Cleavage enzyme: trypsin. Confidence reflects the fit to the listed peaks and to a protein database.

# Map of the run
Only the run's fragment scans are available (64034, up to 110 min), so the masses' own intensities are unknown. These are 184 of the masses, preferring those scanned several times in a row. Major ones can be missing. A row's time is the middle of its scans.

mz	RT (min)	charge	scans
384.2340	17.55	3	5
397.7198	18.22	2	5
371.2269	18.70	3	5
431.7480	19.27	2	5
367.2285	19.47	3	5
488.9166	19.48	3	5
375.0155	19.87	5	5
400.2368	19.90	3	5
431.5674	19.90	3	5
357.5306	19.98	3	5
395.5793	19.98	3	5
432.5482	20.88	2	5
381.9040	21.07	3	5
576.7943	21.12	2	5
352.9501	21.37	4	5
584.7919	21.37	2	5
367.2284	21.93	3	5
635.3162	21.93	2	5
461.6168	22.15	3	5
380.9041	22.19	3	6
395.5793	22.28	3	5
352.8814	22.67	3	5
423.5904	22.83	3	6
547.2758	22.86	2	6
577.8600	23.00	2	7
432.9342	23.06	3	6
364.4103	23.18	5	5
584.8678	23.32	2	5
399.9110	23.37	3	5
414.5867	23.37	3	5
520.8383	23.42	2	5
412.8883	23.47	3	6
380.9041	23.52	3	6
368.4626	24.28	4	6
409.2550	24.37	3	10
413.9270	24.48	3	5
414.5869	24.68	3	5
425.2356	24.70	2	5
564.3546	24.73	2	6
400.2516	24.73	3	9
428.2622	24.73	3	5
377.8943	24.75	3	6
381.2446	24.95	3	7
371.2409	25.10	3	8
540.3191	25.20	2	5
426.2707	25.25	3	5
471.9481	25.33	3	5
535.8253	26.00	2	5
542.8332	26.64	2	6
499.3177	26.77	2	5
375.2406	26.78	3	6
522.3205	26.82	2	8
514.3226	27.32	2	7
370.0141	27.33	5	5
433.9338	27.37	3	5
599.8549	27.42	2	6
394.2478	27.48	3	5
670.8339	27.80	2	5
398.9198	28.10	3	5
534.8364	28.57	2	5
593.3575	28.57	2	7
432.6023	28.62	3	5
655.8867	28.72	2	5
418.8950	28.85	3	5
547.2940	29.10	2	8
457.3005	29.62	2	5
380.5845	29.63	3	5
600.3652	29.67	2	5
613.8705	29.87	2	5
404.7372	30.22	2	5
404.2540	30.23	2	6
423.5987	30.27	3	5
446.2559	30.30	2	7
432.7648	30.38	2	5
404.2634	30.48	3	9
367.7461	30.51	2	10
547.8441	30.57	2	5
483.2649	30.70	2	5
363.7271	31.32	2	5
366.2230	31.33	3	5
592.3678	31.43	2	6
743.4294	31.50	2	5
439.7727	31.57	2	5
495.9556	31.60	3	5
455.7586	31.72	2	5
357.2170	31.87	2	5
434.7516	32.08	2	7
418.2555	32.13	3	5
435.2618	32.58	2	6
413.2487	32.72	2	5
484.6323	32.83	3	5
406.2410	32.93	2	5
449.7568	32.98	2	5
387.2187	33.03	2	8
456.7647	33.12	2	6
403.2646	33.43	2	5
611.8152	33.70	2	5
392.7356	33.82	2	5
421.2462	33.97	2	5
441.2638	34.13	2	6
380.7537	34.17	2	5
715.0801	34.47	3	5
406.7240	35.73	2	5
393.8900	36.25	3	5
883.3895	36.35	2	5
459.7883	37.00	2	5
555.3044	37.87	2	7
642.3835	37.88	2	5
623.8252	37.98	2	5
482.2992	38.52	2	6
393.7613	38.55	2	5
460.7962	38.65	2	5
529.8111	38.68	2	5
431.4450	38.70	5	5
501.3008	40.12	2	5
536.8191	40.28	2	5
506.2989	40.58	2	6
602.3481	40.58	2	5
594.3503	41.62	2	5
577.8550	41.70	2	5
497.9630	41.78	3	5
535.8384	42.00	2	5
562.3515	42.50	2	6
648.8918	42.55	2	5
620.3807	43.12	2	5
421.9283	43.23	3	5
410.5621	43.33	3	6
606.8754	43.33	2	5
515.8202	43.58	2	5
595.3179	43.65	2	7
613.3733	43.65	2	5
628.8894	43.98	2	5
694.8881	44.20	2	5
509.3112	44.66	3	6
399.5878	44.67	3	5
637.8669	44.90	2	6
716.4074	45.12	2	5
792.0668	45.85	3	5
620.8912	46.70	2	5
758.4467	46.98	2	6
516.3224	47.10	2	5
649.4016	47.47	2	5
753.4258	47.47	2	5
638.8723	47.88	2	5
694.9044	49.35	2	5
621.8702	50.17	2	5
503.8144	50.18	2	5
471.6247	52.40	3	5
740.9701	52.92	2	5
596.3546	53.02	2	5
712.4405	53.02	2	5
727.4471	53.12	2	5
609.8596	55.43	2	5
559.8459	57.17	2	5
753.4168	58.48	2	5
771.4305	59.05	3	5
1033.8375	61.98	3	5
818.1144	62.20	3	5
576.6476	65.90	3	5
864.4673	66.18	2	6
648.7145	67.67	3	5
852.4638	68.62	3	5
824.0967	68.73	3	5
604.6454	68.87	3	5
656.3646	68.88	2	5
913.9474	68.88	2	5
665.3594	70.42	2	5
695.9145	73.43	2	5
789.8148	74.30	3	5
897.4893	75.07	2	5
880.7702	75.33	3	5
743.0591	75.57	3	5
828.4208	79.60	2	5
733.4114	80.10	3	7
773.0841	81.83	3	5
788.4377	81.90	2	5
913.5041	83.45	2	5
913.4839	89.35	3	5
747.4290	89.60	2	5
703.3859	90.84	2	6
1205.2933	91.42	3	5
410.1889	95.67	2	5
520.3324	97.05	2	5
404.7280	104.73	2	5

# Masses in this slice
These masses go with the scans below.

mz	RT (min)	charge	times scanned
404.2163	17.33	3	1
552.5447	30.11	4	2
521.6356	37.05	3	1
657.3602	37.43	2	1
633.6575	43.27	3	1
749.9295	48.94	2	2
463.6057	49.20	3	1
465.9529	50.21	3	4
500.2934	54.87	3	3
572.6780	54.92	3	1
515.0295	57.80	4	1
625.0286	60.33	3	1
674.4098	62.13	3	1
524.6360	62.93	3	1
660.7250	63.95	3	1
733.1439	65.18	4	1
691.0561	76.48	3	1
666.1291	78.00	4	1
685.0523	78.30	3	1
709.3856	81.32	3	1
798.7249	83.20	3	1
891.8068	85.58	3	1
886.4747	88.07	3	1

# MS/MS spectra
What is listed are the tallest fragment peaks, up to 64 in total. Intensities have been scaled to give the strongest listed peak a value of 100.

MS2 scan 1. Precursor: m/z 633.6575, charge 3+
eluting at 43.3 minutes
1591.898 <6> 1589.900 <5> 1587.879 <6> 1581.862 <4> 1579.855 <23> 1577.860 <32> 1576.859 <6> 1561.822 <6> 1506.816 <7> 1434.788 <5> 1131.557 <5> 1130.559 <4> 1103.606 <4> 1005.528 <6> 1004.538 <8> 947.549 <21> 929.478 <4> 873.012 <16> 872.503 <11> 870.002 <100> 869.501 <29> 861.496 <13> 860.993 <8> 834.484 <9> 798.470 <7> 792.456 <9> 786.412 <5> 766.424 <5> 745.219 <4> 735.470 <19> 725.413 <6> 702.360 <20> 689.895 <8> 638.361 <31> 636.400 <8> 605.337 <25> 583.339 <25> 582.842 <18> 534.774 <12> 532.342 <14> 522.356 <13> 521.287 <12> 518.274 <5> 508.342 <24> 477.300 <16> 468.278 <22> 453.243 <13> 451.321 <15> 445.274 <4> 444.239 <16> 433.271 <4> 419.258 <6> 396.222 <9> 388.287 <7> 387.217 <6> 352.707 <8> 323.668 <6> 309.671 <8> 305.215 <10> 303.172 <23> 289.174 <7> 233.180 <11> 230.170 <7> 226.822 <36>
Fragment ions:
y4: 518.274
y6 +PS: 702.360
b1 +[TMTpro]-Y: 468.278
b2 +H: 605.337
b2++: 303.172
b3++ +V: 352.707
b4++ +S: 396.222
b5++ +N: 453.243
b6++ +Y: 534.774
y6-CH4SO: 638.361
y7-CH4SO: 766.424
y8-CH4SO: 929.478
y10-CH4SO: 1130.559
b4-H2O++: 387.217
b5-H2O++: 444.239
cleaved tag: 305.215
y10-CH4SO isotope: 1131.557
Rank 1: [TMTpro]-YHVSNYQPSPM[Oxidation]VR isolated at M+1 (95%)

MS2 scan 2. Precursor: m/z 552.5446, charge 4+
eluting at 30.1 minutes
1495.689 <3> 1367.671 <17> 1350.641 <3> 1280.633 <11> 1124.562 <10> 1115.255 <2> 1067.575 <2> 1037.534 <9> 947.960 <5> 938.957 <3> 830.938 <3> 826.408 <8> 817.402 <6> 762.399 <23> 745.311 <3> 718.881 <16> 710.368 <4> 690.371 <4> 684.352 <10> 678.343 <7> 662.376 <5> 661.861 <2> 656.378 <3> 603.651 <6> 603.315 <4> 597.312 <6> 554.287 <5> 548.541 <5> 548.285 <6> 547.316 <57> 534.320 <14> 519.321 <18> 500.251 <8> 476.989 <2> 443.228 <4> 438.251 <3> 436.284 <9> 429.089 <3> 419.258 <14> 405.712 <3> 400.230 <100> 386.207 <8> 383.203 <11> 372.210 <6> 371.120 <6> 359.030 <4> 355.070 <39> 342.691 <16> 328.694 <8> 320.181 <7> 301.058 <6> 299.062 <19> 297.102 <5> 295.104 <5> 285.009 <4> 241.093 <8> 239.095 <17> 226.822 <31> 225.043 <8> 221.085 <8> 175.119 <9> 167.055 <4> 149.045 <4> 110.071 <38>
Fragment ions:
y1 +R: 175.119
y3 +PQ: 400.230
y8++: 661.861
y9++ +G: 690.371
y10++ +G: 718.881
y11++ +S: 762.399
y12+++ +H: 554.287
b2 +[TMTpro]-GG: 419.258
b3 +Q: 547.316
b4++ +H: 342.691
b5++ +S: 386.207
b7++ +GG: 443.228
b8++ +N: 500.251
b12+++: 603.315
y3-NH3: 383.203
y10-NH3++: 710.368
b6-H2O++: 405.712
a3: 519.321
precursor-NH3++++: 548.285
internal K[TMTpro]ND: 662.376
imm. H: 110.071
b12+++ isotope: 603.651
Rank 1: [TMTpro]-GGQHSGGNFK[TMTpro]NDPQR (99%)

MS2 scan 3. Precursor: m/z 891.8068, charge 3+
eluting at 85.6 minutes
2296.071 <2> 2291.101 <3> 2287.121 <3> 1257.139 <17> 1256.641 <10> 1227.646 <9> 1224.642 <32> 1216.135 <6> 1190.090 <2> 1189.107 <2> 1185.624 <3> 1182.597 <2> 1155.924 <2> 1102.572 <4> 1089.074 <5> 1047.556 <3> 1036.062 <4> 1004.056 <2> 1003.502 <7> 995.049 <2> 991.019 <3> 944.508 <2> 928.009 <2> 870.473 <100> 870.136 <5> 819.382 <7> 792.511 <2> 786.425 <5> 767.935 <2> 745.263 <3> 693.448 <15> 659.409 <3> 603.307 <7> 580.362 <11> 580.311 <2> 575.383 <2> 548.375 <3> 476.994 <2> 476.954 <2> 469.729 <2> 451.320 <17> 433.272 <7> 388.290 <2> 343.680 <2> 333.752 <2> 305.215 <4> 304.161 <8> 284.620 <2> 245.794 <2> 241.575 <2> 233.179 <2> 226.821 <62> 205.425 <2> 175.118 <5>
Fragment ions:
y1 +R: 175.118
y2 +E: 304.161
y5 +LGE: 603.307
y7 +SE: 819.382
y9 +IA: 1003.502
y10 +V: 1102.572
y11++ +K[TMTpro]: 767.935
y15++: 991.019
y16++ +L: 1047.556
b1 +[TMTpro]-Q: 433.272
b2 +M[Oxidation]: 580.311
b8++: 786.425
b11++ +VIA: 928.009
b13++ +SE: 1036.062
b16++ +LGE: 1185.624
precursor-CH4SO+++: 870.473
cleaved tag: 305.215
Rank 1: [TMTpro]-QM[Oxidation]LGEEMK[TMTpro]VIASELGEER (99%)

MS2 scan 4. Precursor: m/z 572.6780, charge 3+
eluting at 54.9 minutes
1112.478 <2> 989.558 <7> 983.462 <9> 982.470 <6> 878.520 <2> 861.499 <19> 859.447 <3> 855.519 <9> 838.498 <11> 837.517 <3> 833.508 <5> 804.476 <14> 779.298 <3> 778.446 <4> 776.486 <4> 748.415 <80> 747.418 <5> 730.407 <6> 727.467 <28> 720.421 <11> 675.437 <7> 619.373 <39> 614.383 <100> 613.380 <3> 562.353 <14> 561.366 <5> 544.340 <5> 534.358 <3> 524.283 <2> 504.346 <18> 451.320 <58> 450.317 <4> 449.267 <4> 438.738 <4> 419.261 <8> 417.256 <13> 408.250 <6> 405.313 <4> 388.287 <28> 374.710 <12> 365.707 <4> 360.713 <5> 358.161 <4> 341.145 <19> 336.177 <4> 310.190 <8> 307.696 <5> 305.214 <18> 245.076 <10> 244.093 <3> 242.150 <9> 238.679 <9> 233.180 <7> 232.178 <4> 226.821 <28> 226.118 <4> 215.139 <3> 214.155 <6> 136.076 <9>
Fragment ions:
y1 +K[TMTpro]: 451.320
y2 +Y: 614.383
y2++: 307.696
y3 +I: 727.467
y4 +Q: 855.519
b2 +K[TMTpro]A: 504.346
b3 +D: 619.373
b3++: 310.190
b4 +E: 748.415
b4++: 374.710
b5 +I: 861.499
b6 +Q: 989.558
y4-H2O: 837.517
y4-NH3: 838.498
b4-H2O: 730.407
b4-H2O++: 365.707
a1: 405.313
a4: 720.421
a5: 833.508
internal IQ-CO: 214.155
internal IQ: 242.150
internal DE: 245.076
internal DEI: 358.161
imm. Y: 136.076
cleaved tag: 305.214
Rank 1: K[TMTpro]ADEIQIYK[TMTpro] (95%)

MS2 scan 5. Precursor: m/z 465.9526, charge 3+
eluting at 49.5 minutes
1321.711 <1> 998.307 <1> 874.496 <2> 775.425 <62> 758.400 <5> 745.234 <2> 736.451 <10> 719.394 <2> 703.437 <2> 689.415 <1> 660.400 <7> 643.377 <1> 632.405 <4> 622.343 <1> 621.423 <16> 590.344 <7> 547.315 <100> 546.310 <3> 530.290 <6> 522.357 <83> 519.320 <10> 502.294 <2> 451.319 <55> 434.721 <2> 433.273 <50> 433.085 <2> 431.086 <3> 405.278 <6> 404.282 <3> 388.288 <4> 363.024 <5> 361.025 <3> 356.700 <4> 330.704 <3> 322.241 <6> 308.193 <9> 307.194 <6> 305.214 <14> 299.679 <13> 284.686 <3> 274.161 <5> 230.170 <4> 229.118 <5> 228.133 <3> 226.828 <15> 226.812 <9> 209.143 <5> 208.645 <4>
Fragment ions:
y1 +K[TMTpro]: 451.319
y2 +A: 522.357
y3 +V: 621.423
y4 +D: 736.451
b1 +[TMTpro]-Q: 433.273
b2 +N: 547.315
b3 +L: 660.400
b4 +D: 775.425
b5 +V: 874.496
b2-NH3: 530.290
b3-NH3: 643.377
b4-NH3: 758.400
a1: 405.278
a2: 519.320
a3: 632.405
internal NL: 228.133
internal LD: 229.118
cleaved tag: 305.214
Rank 1: [TMTpro]-QNLDVAK[TMTpro] (99%)

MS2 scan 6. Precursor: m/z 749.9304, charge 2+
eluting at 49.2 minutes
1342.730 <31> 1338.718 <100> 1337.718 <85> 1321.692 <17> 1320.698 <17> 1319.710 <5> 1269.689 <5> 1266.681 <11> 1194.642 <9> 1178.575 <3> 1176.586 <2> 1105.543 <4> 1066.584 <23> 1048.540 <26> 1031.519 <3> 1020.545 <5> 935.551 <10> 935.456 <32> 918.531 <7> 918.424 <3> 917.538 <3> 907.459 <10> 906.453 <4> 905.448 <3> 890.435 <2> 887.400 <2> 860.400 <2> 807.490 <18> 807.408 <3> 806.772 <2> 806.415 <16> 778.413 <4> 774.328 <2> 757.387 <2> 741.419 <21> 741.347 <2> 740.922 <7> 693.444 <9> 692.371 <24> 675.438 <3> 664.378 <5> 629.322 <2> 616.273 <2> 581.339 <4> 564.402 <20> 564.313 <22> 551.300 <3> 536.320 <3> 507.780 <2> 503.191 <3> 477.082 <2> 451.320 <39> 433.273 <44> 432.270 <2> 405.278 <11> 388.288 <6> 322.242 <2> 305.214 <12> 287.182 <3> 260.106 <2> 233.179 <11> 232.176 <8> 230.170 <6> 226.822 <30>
Fragment ions:
y1 +K[TMTpro]: 451.320
y2 +L: 564.402
y3 +E: 693.444
y4 +N: 807.490
y5 +Q: 935.551
y6 +M: 1066.584
b1 +[TMTpro]-Q: 433.273
b2 +M: 564.313
b3 +Q: 692.371
b4 +N: 806.415
b5 +E: 935.456
b6 +L: 1048.540
y3-H2O: 675.438
y5-H2O: 917.538
b5-NH3: 918.424
b6-NH3: 1031.519
a1: 405.278
a2: 536.320
a3: 664.378
a5: 907.459
a6: 1020.545
precursor-H2O++: 740.922
precursor-NH3++: 741.419
internal MQ: 260.106
internal MQNE: 503.191
cleaved tag: 305.214
Rank 1: [TMTpro]-QMQNELK[TMTpro] (99%)

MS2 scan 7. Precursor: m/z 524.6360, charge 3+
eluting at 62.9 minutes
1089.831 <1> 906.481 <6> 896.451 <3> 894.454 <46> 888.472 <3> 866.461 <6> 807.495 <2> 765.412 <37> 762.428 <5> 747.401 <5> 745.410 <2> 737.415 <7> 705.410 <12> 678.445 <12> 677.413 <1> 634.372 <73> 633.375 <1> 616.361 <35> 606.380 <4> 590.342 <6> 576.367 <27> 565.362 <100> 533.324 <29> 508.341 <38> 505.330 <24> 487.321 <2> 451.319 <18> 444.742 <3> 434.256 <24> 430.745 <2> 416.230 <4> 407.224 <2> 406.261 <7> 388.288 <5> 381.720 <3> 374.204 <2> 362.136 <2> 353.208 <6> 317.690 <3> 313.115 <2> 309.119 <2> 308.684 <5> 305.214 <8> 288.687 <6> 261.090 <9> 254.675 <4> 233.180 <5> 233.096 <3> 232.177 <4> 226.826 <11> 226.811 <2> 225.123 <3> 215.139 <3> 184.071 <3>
Fragment ions:
y1 +K[TMTpro]: 451.319
y2 +G: 508.341
y2++: 254.675
y3 +G: 565.362
y4 +L: 678.445
y5 +E: 807.495
b1 +[TMTpro]-E: 434.256
b2 +V: 533.324
b3 +T: 634.372
b4 +M: 765.412
b5 +E: 894.454
b3-H2O: 616.361
b4-H2O: 747.401
a1: 406.261
a2: 505.330
a3: 606.380
a4: 737.415
a5: 866.461
internal TM: 233.096
internal ME: 261.090
internal TME: 362.136
cleaved tag: 305.214
Rank 1: [TMTpro]-EVTMELGGK[TMTpro] (99%)

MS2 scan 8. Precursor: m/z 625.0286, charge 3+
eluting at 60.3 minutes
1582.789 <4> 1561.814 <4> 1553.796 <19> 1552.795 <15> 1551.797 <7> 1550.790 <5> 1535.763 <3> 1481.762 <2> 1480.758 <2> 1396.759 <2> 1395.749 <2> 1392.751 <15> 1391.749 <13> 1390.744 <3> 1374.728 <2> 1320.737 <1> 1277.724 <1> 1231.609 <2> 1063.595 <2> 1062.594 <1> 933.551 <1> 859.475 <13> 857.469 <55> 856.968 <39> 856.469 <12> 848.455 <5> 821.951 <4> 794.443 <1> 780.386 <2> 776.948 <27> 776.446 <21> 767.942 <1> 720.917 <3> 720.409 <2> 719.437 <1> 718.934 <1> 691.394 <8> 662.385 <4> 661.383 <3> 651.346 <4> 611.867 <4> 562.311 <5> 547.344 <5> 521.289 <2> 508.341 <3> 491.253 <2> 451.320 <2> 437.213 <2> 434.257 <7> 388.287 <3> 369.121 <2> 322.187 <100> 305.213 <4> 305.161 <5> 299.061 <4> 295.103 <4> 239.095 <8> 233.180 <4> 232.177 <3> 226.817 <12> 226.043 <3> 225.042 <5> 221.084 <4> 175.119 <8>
Fragment ions:
y1 +R: 175.119
y2 +F: 322.187
y3 +D: 437.213
y5 +TL: 651.346
y6 +E: 780.386
y9++ +QVK[TMTpro]: 720.409
b1 +[TMTpro]-E: 434.257
b2 +Q: 562.311
b3 +V: 661.383
b4++ +K[TMTpro]: 547.344
b5++ +E: 611.867
b6++ +T: 662.385
b7++ +L: 718.934
b8++ +D: 776.446
y2-NH3: 305.161
cleaved tag: 305.213
b7++ isotope: 719.437
y9++ isotope: 720.917
b8++ isotope: 776.948
Rank 1: [TMTpro]-EQVK[TMTpro]ETLDFR (99%)

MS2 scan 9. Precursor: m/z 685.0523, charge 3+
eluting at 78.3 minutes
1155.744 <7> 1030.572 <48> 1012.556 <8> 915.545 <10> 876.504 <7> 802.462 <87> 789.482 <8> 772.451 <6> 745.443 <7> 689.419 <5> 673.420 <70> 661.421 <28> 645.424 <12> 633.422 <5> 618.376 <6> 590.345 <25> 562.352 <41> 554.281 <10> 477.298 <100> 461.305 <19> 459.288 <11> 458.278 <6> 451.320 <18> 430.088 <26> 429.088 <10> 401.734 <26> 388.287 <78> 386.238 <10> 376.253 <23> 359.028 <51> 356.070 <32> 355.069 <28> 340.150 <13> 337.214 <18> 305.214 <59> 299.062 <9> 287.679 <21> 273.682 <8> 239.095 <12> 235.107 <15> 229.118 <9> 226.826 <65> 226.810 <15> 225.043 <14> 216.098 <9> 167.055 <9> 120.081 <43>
Fragment ions:
y1 +K[TMTpro]: 451.320
y2 +E[Dehydrated]: 562.352
y3 +V: 661.421
y4 +Q: 789.482
y5 +S: 876.504
b1 +[TMTpro]-A: 376.253
b2 +T: 477.298
b4 +PV: 673.420
b5 +E: 802.462
b6 +L: 915.545
b7 +D: 1030.572
y4-NH3: 772.451
y4-H2O++: 386.238
b2-H2O: 459.288
b7-H2O: 1012.556
a4: 645.424
internal SQ: 216.098
internal VE: 229.118
internal FS: 235.107
internal PVELD: 554.281
imm. F: 120.081
cleaved tag: 305.214
Rank 1: [TMTpro]-ATPVELDFSQVE[Dehydrated]K[TMTpro] (90%)

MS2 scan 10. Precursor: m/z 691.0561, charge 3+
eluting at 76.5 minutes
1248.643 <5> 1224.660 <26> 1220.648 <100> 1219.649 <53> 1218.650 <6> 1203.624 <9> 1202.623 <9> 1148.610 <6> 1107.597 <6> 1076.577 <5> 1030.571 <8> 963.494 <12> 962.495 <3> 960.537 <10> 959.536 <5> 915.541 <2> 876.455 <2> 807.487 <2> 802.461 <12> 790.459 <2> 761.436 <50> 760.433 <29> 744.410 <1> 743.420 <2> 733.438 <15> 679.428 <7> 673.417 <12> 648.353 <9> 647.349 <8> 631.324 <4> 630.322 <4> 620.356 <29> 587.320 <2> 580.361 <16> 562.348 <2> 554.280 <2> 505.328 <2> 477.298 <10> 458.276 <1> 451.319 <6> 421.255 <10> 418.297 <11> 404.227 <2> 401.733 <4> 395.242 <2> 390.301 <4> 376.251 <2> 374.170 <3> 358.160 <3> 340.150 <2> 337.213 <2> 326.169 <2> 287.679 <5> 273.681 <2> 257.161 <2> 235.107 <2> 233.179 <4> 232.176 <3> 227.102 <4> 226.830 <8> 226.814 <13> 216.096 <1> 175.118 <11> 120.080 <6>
Compared with scan 9, this peptide measures about 18.01 Da heavier. Shared peaks include that scan's b1, b2, b4, b5, b6, b7 and y1. Moved by the same mass: scan 9's y2 to 580.361, y3 to 679.428, y4 to 807.487.
Fragment ions:
y1 +K[TMTpro]: 451.319
y2 +E: 580.361
y3 +V: 679.428
y4 +Q: 807.487
b1 +[TMTpro]-A: 376.251
b2 +T: 477.298
b4 +PV: 673.417
b5 +E: 802.461
b6 +L: 915.541
b7 +D: 1030.571
y2-H2O: 562.348
y4-NH3: 790.459
y4-H2O++: 395.242
imm. F: 120.080
Rank 1: [TMTpro]-ATPVELDFSQVEK[TMTpro] (90%)
Probably mixed in: [TMTpro]-ISDIPEFVR, charge 2, m/z 690.40; its peaks: y1 175.118, y3 421.255, b2 505.328, b3 620.356, y5 647.349, b4 733.438, y6 760.433, b6 959.536, y8 962.495

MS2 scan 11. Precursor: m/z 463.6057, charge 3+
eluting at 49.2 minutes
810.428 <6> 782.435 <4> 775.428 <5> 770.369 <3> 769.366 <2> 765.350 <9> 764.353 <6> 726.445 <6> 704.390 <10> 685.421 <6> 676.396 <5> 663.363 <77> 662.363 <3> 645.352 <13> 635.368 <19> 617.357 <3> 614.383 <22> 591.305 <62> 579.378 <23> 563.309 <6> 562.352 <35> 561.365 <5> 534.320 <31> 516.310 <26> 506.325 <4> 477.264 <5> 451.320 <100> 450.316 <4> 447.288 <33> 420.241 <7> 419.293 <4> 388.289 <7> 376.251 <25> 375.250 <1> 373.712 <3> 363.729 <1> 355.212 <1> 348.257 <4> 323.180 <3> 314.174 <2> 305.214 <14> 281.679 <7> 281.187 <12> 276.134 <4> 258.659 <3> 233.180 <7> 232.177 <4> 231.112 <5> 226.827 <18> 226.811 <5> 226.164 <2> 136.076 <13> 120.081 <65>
Fragment ions:
y1 +K[TMTpro]: 451.320
y1++: 226.164
y2 +Q: 579.378
y3 +F: 726.445
y3++: 363.729
b1 +[TMTpro]-A: 376.251
b2 +A: 447.288
b3 +S: 534.320
b4 +E: 663.363
b5 +F: 810.428
y2-H2O: 561.365
y2-NH3: 562.352
y2-NH3++: 281.679
y3-NH3++: 355.212
b3-H2O: 516.310
b4-H2O: 645.352
a1: 348.257
a2: 419.293
a3: 506.325
a4: 635.368
a5: 782.435
internal FQ: 276.134
imm. F: 120.081
cleaved tag: 305.214
Rank 1: [TMTpro]-AASEFQK[TMTpro] (99%)

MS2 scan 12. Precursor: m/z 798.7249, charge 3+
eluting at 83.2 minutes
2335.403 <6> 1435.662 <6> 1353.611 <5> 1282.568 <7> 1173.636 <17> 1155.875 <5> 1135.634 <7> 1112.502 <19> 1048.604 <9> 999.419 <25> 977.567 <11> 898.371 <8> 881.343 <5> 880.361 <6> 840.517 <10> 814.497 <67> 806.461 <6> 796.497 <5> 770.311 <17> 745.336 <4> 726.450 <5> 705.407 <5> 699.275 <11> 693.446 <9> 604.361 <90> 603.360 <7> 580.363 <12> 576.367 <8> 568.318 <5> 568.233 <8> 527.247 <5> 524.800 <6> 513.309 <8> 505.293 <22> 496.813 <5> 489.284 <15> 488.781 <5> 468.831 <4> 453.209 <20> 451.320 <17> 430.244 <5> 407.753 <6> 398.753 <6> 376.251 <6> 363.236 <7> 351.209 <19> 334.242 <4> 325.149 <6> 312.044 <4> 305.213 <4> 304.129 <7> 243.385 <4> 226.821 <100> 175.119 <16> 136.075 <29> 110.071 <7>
Fragment ions:
y1 +R: 175.119
y3 +YD: 453.209
y4 +D: 568.233
y5 +M: 699.275
y6 +A: 770.311
y7 +Q: 898.371
y8 +T: 999.419
y9 +L: 1112.502
b1 +[TMTpro]-A: 376.251
b2 +E: 505.293
b3 +V: 604.361
b5 +PL: 814.497
b6 +Y: 977.567
b7 +A: 1048.604
b8 +S: 1135.634
y7-H2O: 880.361
y7-NH3: 881.343
y11-CH4SO: 1282.568
y12-CH4SO: 1353.611
a3: 576.367
imm. Y: 136.075
cleaved tag: 305.213
Rank 1: [TMTpro]-AEVPLYASM[Oxidation]LTQAMDYDR (99%)

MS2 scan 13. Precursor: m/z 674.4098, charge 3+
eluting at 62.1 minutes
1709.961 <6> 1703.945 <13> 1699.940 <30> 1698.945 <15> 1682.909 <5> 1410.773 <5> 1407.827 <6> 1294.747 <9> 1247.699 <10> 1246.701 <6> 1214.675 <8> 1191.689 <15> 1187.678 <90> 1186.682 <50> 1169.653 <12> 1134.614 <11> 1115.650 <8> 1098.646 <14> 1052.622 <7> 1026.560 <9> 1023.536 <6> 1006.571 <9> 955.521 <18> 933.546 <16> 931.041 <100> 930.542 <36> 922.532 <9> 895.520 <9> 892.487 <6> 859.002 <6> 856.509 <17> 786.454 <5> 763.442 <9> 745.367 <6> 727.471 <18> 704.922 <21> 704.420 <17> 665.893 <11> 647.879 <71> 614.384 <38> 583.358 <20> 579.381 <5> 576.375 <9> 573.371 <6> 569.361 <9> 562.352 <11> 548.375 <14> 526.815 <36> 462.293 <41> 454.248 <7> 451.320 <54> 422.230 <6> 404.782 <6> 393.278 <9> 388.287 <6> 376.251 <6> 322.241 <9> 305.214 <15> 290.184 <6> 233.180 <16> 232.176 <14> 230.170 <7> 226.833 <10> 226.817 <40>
Relative to scan 4, the neutral mass is about 305.20 Da heavier. Shared peaks include scan 4's y1, y2 and y3. Moved by the same mass: that scan's b6 to 1294.747.
Fragment ions:
y1 +K[TMTpro]: 451.320
y2 +Y: 614.384
y3 +I: 727.471
y4 +Q[Deamidated]: 856.509
y6 +EI: 1098.646
b2++ +[TMTpro]-K[TMTpro]A: 404.782
b3++ +D: 462.293
b4 +E: 1052.622
b4++: 526.815
b5++ +I: 583.358
b6 +Q[Deamidated]: 1294.747
b6++: 647.879
b7 +I: 1407.827
b7++: 704.420
cleaved tag: 305.214
b7++ isotope: 704.922
Rank 1: [TMTpro]-K[TMTpro]ADEIQ[Deamidated]IYK[TMTpro] (99%)

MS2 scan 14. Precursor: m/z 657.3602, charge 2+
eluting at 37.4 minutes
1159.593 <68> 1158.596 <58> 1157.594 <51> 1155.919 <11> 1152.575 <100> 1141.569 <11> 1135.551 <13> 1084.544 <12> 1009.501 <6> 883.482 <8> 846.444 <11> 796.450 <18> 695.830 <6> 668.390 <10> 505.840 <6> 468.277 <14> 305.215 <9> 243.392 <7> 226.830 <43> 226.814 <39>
Fragment ions:
y7: 846.444
b1 +[TMTpro]-Y: 468.277
b3 +SI: 668.390
b4 +Q: 796.450
b5 +S: 883.482
cleaved tag: 305.215
Rank 1: [TMTpro]-YSIQSQQR (90%)

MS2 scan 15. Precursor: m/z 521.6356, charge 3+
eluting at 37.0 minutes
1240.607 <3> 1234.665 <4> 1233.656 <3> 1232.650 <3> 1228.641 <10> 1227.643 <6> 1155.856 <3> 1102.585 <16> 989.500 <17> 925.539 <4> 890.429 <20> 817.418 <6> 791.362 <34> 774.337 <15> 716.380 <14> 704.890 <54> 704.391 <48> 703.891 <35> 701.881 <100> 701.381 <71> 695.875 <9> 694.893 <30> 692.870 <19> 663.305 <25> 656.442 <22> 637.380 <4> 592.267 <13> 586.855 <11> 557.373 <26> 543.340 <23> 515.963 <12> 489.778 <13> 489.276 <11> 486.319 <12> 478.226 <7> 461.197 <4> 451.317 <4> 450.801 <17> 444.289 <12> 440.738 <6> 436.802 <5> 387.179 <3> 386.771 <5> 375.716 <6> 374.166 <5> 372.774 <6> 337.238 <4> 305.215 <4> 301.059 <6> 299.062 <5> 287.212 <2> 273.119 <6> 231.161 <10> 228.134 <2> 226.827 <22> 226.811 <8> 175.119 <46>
Fragment ions:
y1 +R: 175.119
y4 +STD: 478.226
y5 +N: 592.267
y6 +A: 663.305
y7 +Q: 791.362
y8 +V: 890.429
y9 +V: 989.500
y10 +I: 1102.585
b1++ +[TMTpro]-R: 231.161
b3++ +IV: 337.238
b4++ +V: 386.771
b5++ +Q: 450.801
b6++ +A: 486.319
b7++ +N: 543.340
b8++ +S: 586.855
b9++ +T: 637.380
b10++ +D: 694.893
y2-NH3: 273.119
y3-NH3: 374.166
y4-NH3: 461.197
y7-NH3: 774.337
y7-H2O++: 387.179
b2-NH3: 557.373
b3-NH3: 656.442
precursor-NH3+++: 515.963
internal VQ: 228.134
cleaved tag: 305.215
Rank 1: [TMTpro]-RIVVQANSTDR (99%)

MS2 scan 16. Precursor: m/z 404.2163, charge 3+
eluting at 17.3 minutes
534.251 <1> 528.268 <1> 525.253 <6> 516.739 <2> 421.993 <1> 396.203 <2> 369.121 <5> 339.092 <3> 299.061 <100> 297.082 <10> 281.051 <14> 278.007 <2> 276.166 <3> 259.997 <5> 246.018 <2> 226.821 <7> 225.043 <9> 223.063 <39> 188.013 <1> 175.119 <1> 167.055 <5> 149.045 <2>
Fragment ions:
y1 +R: 175.119
y2 +T: 276.166
y4 +EE: 534.251
y6++ +RT: 396.203
Rank 1: [TMTpro]-DRTEETR (90%)

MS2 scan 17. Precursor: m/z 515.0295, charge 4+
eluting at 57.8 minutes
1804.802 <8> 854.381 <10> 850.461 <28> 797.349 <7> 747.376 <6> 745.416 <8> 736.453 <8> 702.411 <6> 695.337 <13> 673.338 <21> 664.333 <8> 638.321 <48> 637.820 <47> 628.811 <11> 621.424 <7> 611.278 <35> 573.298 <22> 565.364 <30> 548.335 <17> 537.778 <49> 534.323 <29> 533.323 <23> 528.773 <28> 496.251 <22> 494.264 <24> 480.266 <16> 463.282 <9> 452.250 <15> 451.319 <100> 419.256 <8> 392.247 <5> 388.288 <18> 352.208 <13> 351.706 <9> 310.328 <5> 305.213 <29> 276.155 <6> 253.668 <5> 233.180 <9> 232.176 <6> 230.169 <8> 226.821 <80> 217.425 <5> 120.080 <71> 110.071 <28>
Fragment ions:
y1 +K[TMTpro]: 451.319
y2 +N: 565.364
b2 +[TMTpro]-ID: 533.323
b5 +GPY: 850.461
b6++ +H: 494.264
b7++ +S: 537.778
b8++ +A: 573.298
b9++ +E: 637.820
b10++ +A: 673.338
y2-NH3: 548.335
b7-H2O++: 528.773
b9-H2O++: 628.811
b10-H2O++: 664.333
imm. H: 110.071
imm. F: 120.080
cleaved tag: 305.213
b9++ isotope: 638.321
Rank 1: [TMTpro]-IDGPYHSAEAFNK[TMTpro] (99%)
Probably mixed in: [TMTpro]-SAAASGWDFSSR, charge 3, m/z 515.93; its peaks: b2 463.282, y4 496.251, b3 534.323, y5 611.278, y7 854.381

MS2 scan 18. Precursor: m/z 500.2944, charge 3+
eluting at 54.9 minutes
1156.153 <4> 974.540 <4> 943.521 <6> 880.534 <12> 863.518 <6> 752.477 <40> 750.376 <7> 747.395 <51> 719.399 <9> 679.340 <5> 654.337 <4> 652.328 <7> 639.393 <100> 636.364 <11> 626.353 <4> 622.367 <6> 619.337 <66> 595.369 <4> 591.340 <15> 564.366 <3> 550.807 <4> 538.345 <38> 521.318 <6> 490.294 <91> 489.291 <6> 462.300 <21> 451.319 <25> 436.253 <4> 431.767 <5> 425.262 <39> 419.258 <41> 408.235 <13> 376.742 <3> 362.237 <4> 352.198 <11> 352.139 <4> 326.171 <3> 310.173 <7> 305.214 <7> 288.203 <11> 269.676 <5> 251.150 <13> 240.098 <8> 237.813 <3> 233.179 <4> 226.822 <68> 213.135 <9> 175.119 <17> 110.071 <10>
Fragment ions:
y1 +R: 175.119
y2 +L: 288.203
y3 +H: 425.262
y3++: 213.135
y4 +I: 538.345
y4++: 269.676
y5 +T: 639.393
y6 +I: 752.477
y6++: 376.742
y7 +Q: 880.534
b1 +[TMTpro]-G: 362.237
b2 +G: 419.258
b3 +A: 490.294
b4 +E: 619.337
b5 +Q: 747.395
y3-NH3: 408.235
y4-NH3: 521.318
y5-NH3: 622.367
y7-H2O++: 431.767
b7-H2O: 943.521
a3: 462.300
a4: 591.340
a5: 719.399
internal IH: 251.150
internal TIH: 352.198
imm. H: 110.071
cleaved tag: 305.214
Rank 1: [TMTpro]-GGAEQITIHLR (99%)

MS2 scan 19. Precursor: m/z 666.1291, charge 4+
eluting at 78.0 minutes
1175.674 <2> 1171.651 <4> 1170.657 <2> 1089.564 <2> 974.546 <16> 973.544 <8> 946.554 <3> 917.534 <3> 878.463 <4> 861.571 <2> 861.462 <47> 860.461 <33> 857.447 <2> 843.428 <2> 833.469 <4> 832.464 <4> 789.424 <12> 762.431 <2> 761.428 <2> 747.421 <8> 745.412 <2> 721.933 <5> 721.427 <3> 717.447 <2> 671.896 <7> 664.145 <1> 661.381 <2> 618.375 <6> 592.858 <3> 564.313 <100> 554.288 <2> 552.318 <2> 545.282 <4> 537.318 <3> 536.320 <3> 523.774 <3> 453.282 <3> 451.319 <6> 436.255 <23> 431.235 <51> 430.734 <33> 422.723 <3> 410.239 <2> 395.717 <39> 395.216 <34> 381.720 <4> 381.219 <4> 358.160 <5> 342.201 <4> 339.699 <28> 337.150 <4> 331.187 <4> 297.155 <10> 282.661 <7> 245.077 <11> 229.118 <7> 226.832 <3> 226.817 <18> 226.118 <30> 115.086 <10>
Fragment ions:
y1 +K[TMTpro]: 451.319
y5++: 592.858
y7++ +GT: 671.896
y8++ +V: 721.427
b3 +[TMTpro]-ALE: 618.375
b4 +E: 747.421
b5 +M: 878.463
b5-H2O: 860.461
b7-H2O: 1089.564
y8++ isotope: 721.933
Rank 1: [TMTpro]-ALEEMQTIVGTGEDK[TMTpro]K[TMTpro] (90%)

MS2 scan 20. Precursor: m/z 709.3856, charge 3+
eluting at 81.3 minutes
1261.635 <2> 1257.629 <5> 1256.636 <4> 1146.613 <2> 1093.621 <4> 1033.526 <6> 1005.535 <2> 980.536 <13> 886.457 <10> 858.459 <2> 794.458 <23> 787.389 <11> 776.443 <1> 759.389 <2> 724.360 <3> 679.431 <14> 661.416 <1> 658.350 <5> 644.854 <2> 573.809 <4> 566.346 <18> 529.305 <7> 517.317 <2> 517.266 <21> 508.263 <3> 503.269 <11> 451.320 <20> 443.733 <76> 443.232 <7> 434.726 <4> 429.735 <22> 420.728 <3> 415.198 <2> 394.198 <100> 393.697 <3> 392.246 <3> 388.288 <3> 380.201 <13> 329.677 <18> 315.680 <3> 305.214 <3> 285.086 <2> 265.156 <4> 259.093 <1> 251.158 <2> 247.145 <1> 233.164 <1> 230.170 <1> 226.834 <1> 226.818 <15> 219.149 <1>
Fragment ions:
y1 +K[TMTpro]: 451.320
y2 +D: 566.346
y3 +L: 679.431
y4 +D: 794.458
y5 +W: 980.536
y6 +L: 1093.621
b1 +[TMTpro]-S: 392.246
b2 +H: 529.305
b2++: 265.156
b3 +E: 658.350
b3++: 329.677
b4 +E: 787.389
b4++: 394.198
b5 +V: 886.457
b5++: 443.733
b6 +F: 1033.526
b6++: 517.266
b7 +L: 1146.613
b7++: 573.809
b9++ +WD: 724.360
y3-H2O: 661.416
y4-H2O: 776.443
b5-H2O++: 434.726
b6-H2O++: 508.263
a5: 858.459
a6: 1005.535
internal VF-CO: 219.149
internal VF: 247.145
internal EE: 259.093
internal LWD: 415.198
cleaved tag: 305.214
Rank 1: [TMTpro]-SHEEVFLWDLDK[TMTpro] (50%); else [TMTpro]-SHEEVFIWDLDK[TMTpro] (50%)

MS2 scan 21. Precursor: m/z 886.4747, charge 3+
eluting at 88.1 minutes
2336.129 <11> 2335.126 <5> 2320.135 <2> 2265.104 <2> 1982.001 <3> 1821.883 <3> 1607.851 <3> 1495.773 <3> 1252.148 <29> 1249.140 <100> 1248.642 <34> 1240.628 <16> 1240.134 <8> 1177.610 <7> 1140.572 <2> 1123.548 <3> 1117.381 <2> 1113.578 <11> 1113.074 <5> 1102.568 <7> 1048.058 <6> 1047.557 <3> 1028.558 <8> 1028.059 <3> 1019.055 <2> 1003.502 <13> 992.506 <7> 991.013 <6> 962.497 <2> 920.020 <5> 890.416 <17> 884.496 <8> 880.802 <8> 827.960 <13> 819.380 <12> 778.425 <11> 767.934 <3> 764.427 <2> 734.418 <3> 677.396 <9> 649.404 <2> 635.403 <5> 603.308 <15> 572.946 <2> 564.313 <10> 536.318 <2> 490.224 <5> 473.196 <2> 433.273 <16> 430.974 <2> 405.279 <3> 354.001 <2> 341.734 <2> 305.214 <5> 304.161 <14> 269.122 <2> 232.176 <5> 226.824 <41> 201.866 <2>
Against scan 3, this peptide measures about 16.00 Da lighter. The peaks in common include that scan's y2, y5, y7, y9, y10, y11++, y15++ and y16++. Shifted by that mass, divided by the ion's charge: scan 3's b2 to 564.313, b8++ to 778.425, b11++ to 920.020, b13++ to 1028.059.
Fragment ions:
y2 +ER: 304.161
y4 +GE: 490.224
y5 +L: 603.308
y7 +SE: 819.380
y8 +A: 890.416
y9 +I: 1003.502
y10 +V: 1102.568
y11++ +K[TMTpro]: 767.934
y14++ +EEM: 962.497
y15++ +G: 991.013
y16++ +L: 1047.557
y17++ +M: 1113.074
b1 +[TMTpro]-Q: 433.273
b2 +M: 564.313
b3 +L: 677.396
b4 +G: 734.418
b6 +EE: 992.506
b7 +M: 1123.548
b8++ +K[TMTpro]: 778.425
b9++ +V: 827.960
b10++ +I: 884.496
b11++ +A: 920.020
b13++ +SE: 1028.059
y4-NH3: 473.196
b13-H2O++: 1019.055
a1: 405.279
a2: 536.318
a3: 649.404
precursor-NH3+++: 880.802
cleaved tag: 305.214
b13++ isotope: 1028.558
y16++ isotope: 1048.058
y17++ isotope: 1113.578
Rank 1: [TMTpro]-QMLGEEMK[TMTpro]VIASELGEER (99%)

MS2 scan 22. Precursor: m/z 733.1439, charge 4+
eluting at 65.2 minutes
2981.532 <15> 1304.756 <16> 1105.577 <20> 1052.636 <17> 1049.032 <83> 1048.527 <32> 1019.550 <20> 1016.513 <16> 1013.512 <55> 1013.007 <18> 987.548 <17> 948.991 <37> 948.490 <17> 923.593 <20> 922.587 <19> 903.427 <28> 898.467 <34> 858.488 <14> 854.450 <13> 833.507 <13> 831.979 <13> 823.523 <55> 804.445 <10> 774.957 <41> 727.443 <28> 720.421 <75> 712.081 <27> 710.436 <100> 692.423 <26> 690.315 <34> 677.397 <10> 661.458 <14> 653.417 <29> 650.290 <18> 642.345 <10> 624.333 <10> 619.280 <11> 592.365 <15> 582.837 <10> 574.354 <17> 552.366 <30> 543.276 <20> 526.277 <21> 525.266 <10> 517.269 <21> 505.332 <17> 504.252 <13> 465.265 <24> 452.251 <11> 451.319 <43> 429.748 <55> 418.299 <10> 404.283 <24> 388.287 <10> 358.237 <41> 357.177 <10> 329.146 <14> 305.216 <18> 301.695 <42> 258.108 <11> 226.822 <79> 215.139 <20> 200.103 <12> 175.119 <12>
Fragment ions:
y1 +R: 175.119
y5: 650.290
y14++: 854.450
y16++ +TS: 948.490
y17++ +E: 1013.007
y18++ +A: 1048.527
b1 +[TMTpro]-V: 404.283
b2 +T: 505.332
b3 +S: 592.365
b4 +Q: 720.421
b5 +I: 833.507
b3-H2O: 574.354
a4: 692.423
cleaved tag: 305.216
y16++ isotope: 948.991
y17++ isotope: 1013.512
y18++ isotope: 1049.032
Rank 1: [TMTpro]-VTSQIAETSHLRPNEVVIMTNER isolated at M+1 (90%)

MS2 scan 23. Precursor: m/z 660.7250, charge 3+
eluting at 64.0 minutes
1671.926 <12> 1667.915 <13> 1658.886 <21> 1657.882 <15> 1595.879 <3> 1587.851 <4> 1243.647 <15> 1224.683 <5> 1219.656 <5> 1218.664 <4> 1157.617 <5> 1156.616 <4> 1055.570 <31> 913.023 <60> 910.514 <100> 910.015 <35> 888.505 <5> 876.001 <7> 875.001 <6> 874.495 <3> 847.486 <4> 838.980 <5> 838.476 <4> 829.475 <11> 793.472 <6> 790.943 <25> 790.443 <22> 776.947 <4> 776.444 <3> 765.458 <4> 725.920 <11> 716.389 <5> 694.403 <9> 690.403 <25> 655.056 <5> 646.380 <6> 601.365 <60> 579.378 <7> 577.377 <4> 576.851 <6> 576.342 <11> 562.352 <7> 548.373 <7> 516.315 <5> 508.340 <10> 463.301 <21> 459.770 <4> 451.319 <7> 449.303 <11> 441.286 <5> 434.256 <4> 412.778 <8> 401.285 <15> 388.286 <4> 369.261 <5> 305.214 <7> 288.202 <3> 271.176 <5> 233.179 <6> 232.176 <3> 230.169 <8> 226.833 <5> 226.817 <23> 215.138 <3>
Fragment ions:
y2 +LR: 288.202
y3 +I: 401.285
y5 +AE: 601.365
y6 +D: 716.389
y7 +L: 829.475
y9 +PE: 1055.570
y10 +T: 1156.616
y11 +S: 1243.647
b1++ +[TMTpro]-K[TMTpro]: 369.261
b2++ +S: 412.778
b3++ +T: 463.301
b5++ +PE: 576.342
b7++ +LD: 690.403
b8++ +A: 725.920
b9++ +E: 790.443
y2-NH3: 271.176
b10-NH3++: 838.476
cleaved tag: 305.214
b9++ isotope: 790.943
b10-NH3++ isotope: 838.980
y10 isotope: 1157.617
Rank 1: [TMTpro]-K[TMTpro]STPELDAEILR (99%)

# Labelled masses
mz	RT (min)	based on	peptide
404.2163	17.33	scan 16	[TMTpro]-DRTEETR
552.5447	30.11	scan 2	[TMTpro]-GGQHSGGNFK[TMTpro]NDPQR
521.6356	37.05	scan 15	[TMTpro]-RIVVQANSTDR
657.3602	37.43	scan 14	[TMTpro]-YSIQSQQR
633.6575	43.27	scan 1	[TMTpro]-YHVSNYQPSPM[Oxidation]VR isolated at M+1
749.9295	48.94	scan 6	[TMTpro]-QMQNELK[TMTpro]
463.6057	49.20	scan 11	[TMTpro]-AASEFQK[TMTpro]
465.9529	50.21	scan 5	[TMTpro]-QNLDVAK[TMTpro]
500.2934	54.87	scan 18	[TMTpro]-GGAEQITIHLR
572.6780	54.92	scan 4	K[TMTpro]ADEIQIYK[TMTpro]
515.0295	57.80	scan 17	[TMTpro]-IDGPYHSAEAFNK[TMTpro]
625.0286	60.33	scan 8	[TMTpro]-EQVK[TMTpro]ETLDFR
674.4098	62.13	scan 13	[TMTpro]-K[TMTpro]ADEIQ[Deamidated]IYK[TMTpro]
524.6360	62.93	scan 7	[TMTpro]-EVTMELGGK[TMTpro]
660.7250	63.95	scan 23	[TMTpro]-K[TMTpro]STPELDAEILR
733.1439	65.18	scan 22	[TMTpro]-VTSQIAETSHLRPNEVVIMTNER isolated at M+1
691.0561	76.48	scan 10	[TMTpro]-ATPVELDFSQVEK[TMTpro]
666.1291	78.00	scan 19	[TMTpro]-ALEEMQTIVGTGEDK[TMTpro]K[TMTpro]
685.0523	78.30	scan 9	[TMTpro]-ATPVELDFSQVE[Dehydrated]K[TMTpro]
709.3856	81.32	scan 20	[TMTpro]-SHEEVFLWDLDK[TMTpro] (I or L uncertain)
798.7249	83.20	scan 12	[TMTpro]-AEVPLYASM[Oxidation]LTQAMDYDR
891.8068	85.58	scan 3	[TMTpro]-QM[Oxidation]LGEEMK[TMTpro]VIASELGEER
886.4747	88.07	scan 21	[TMTpro]-QMLGEEMK[TMTpro]VIASELGEER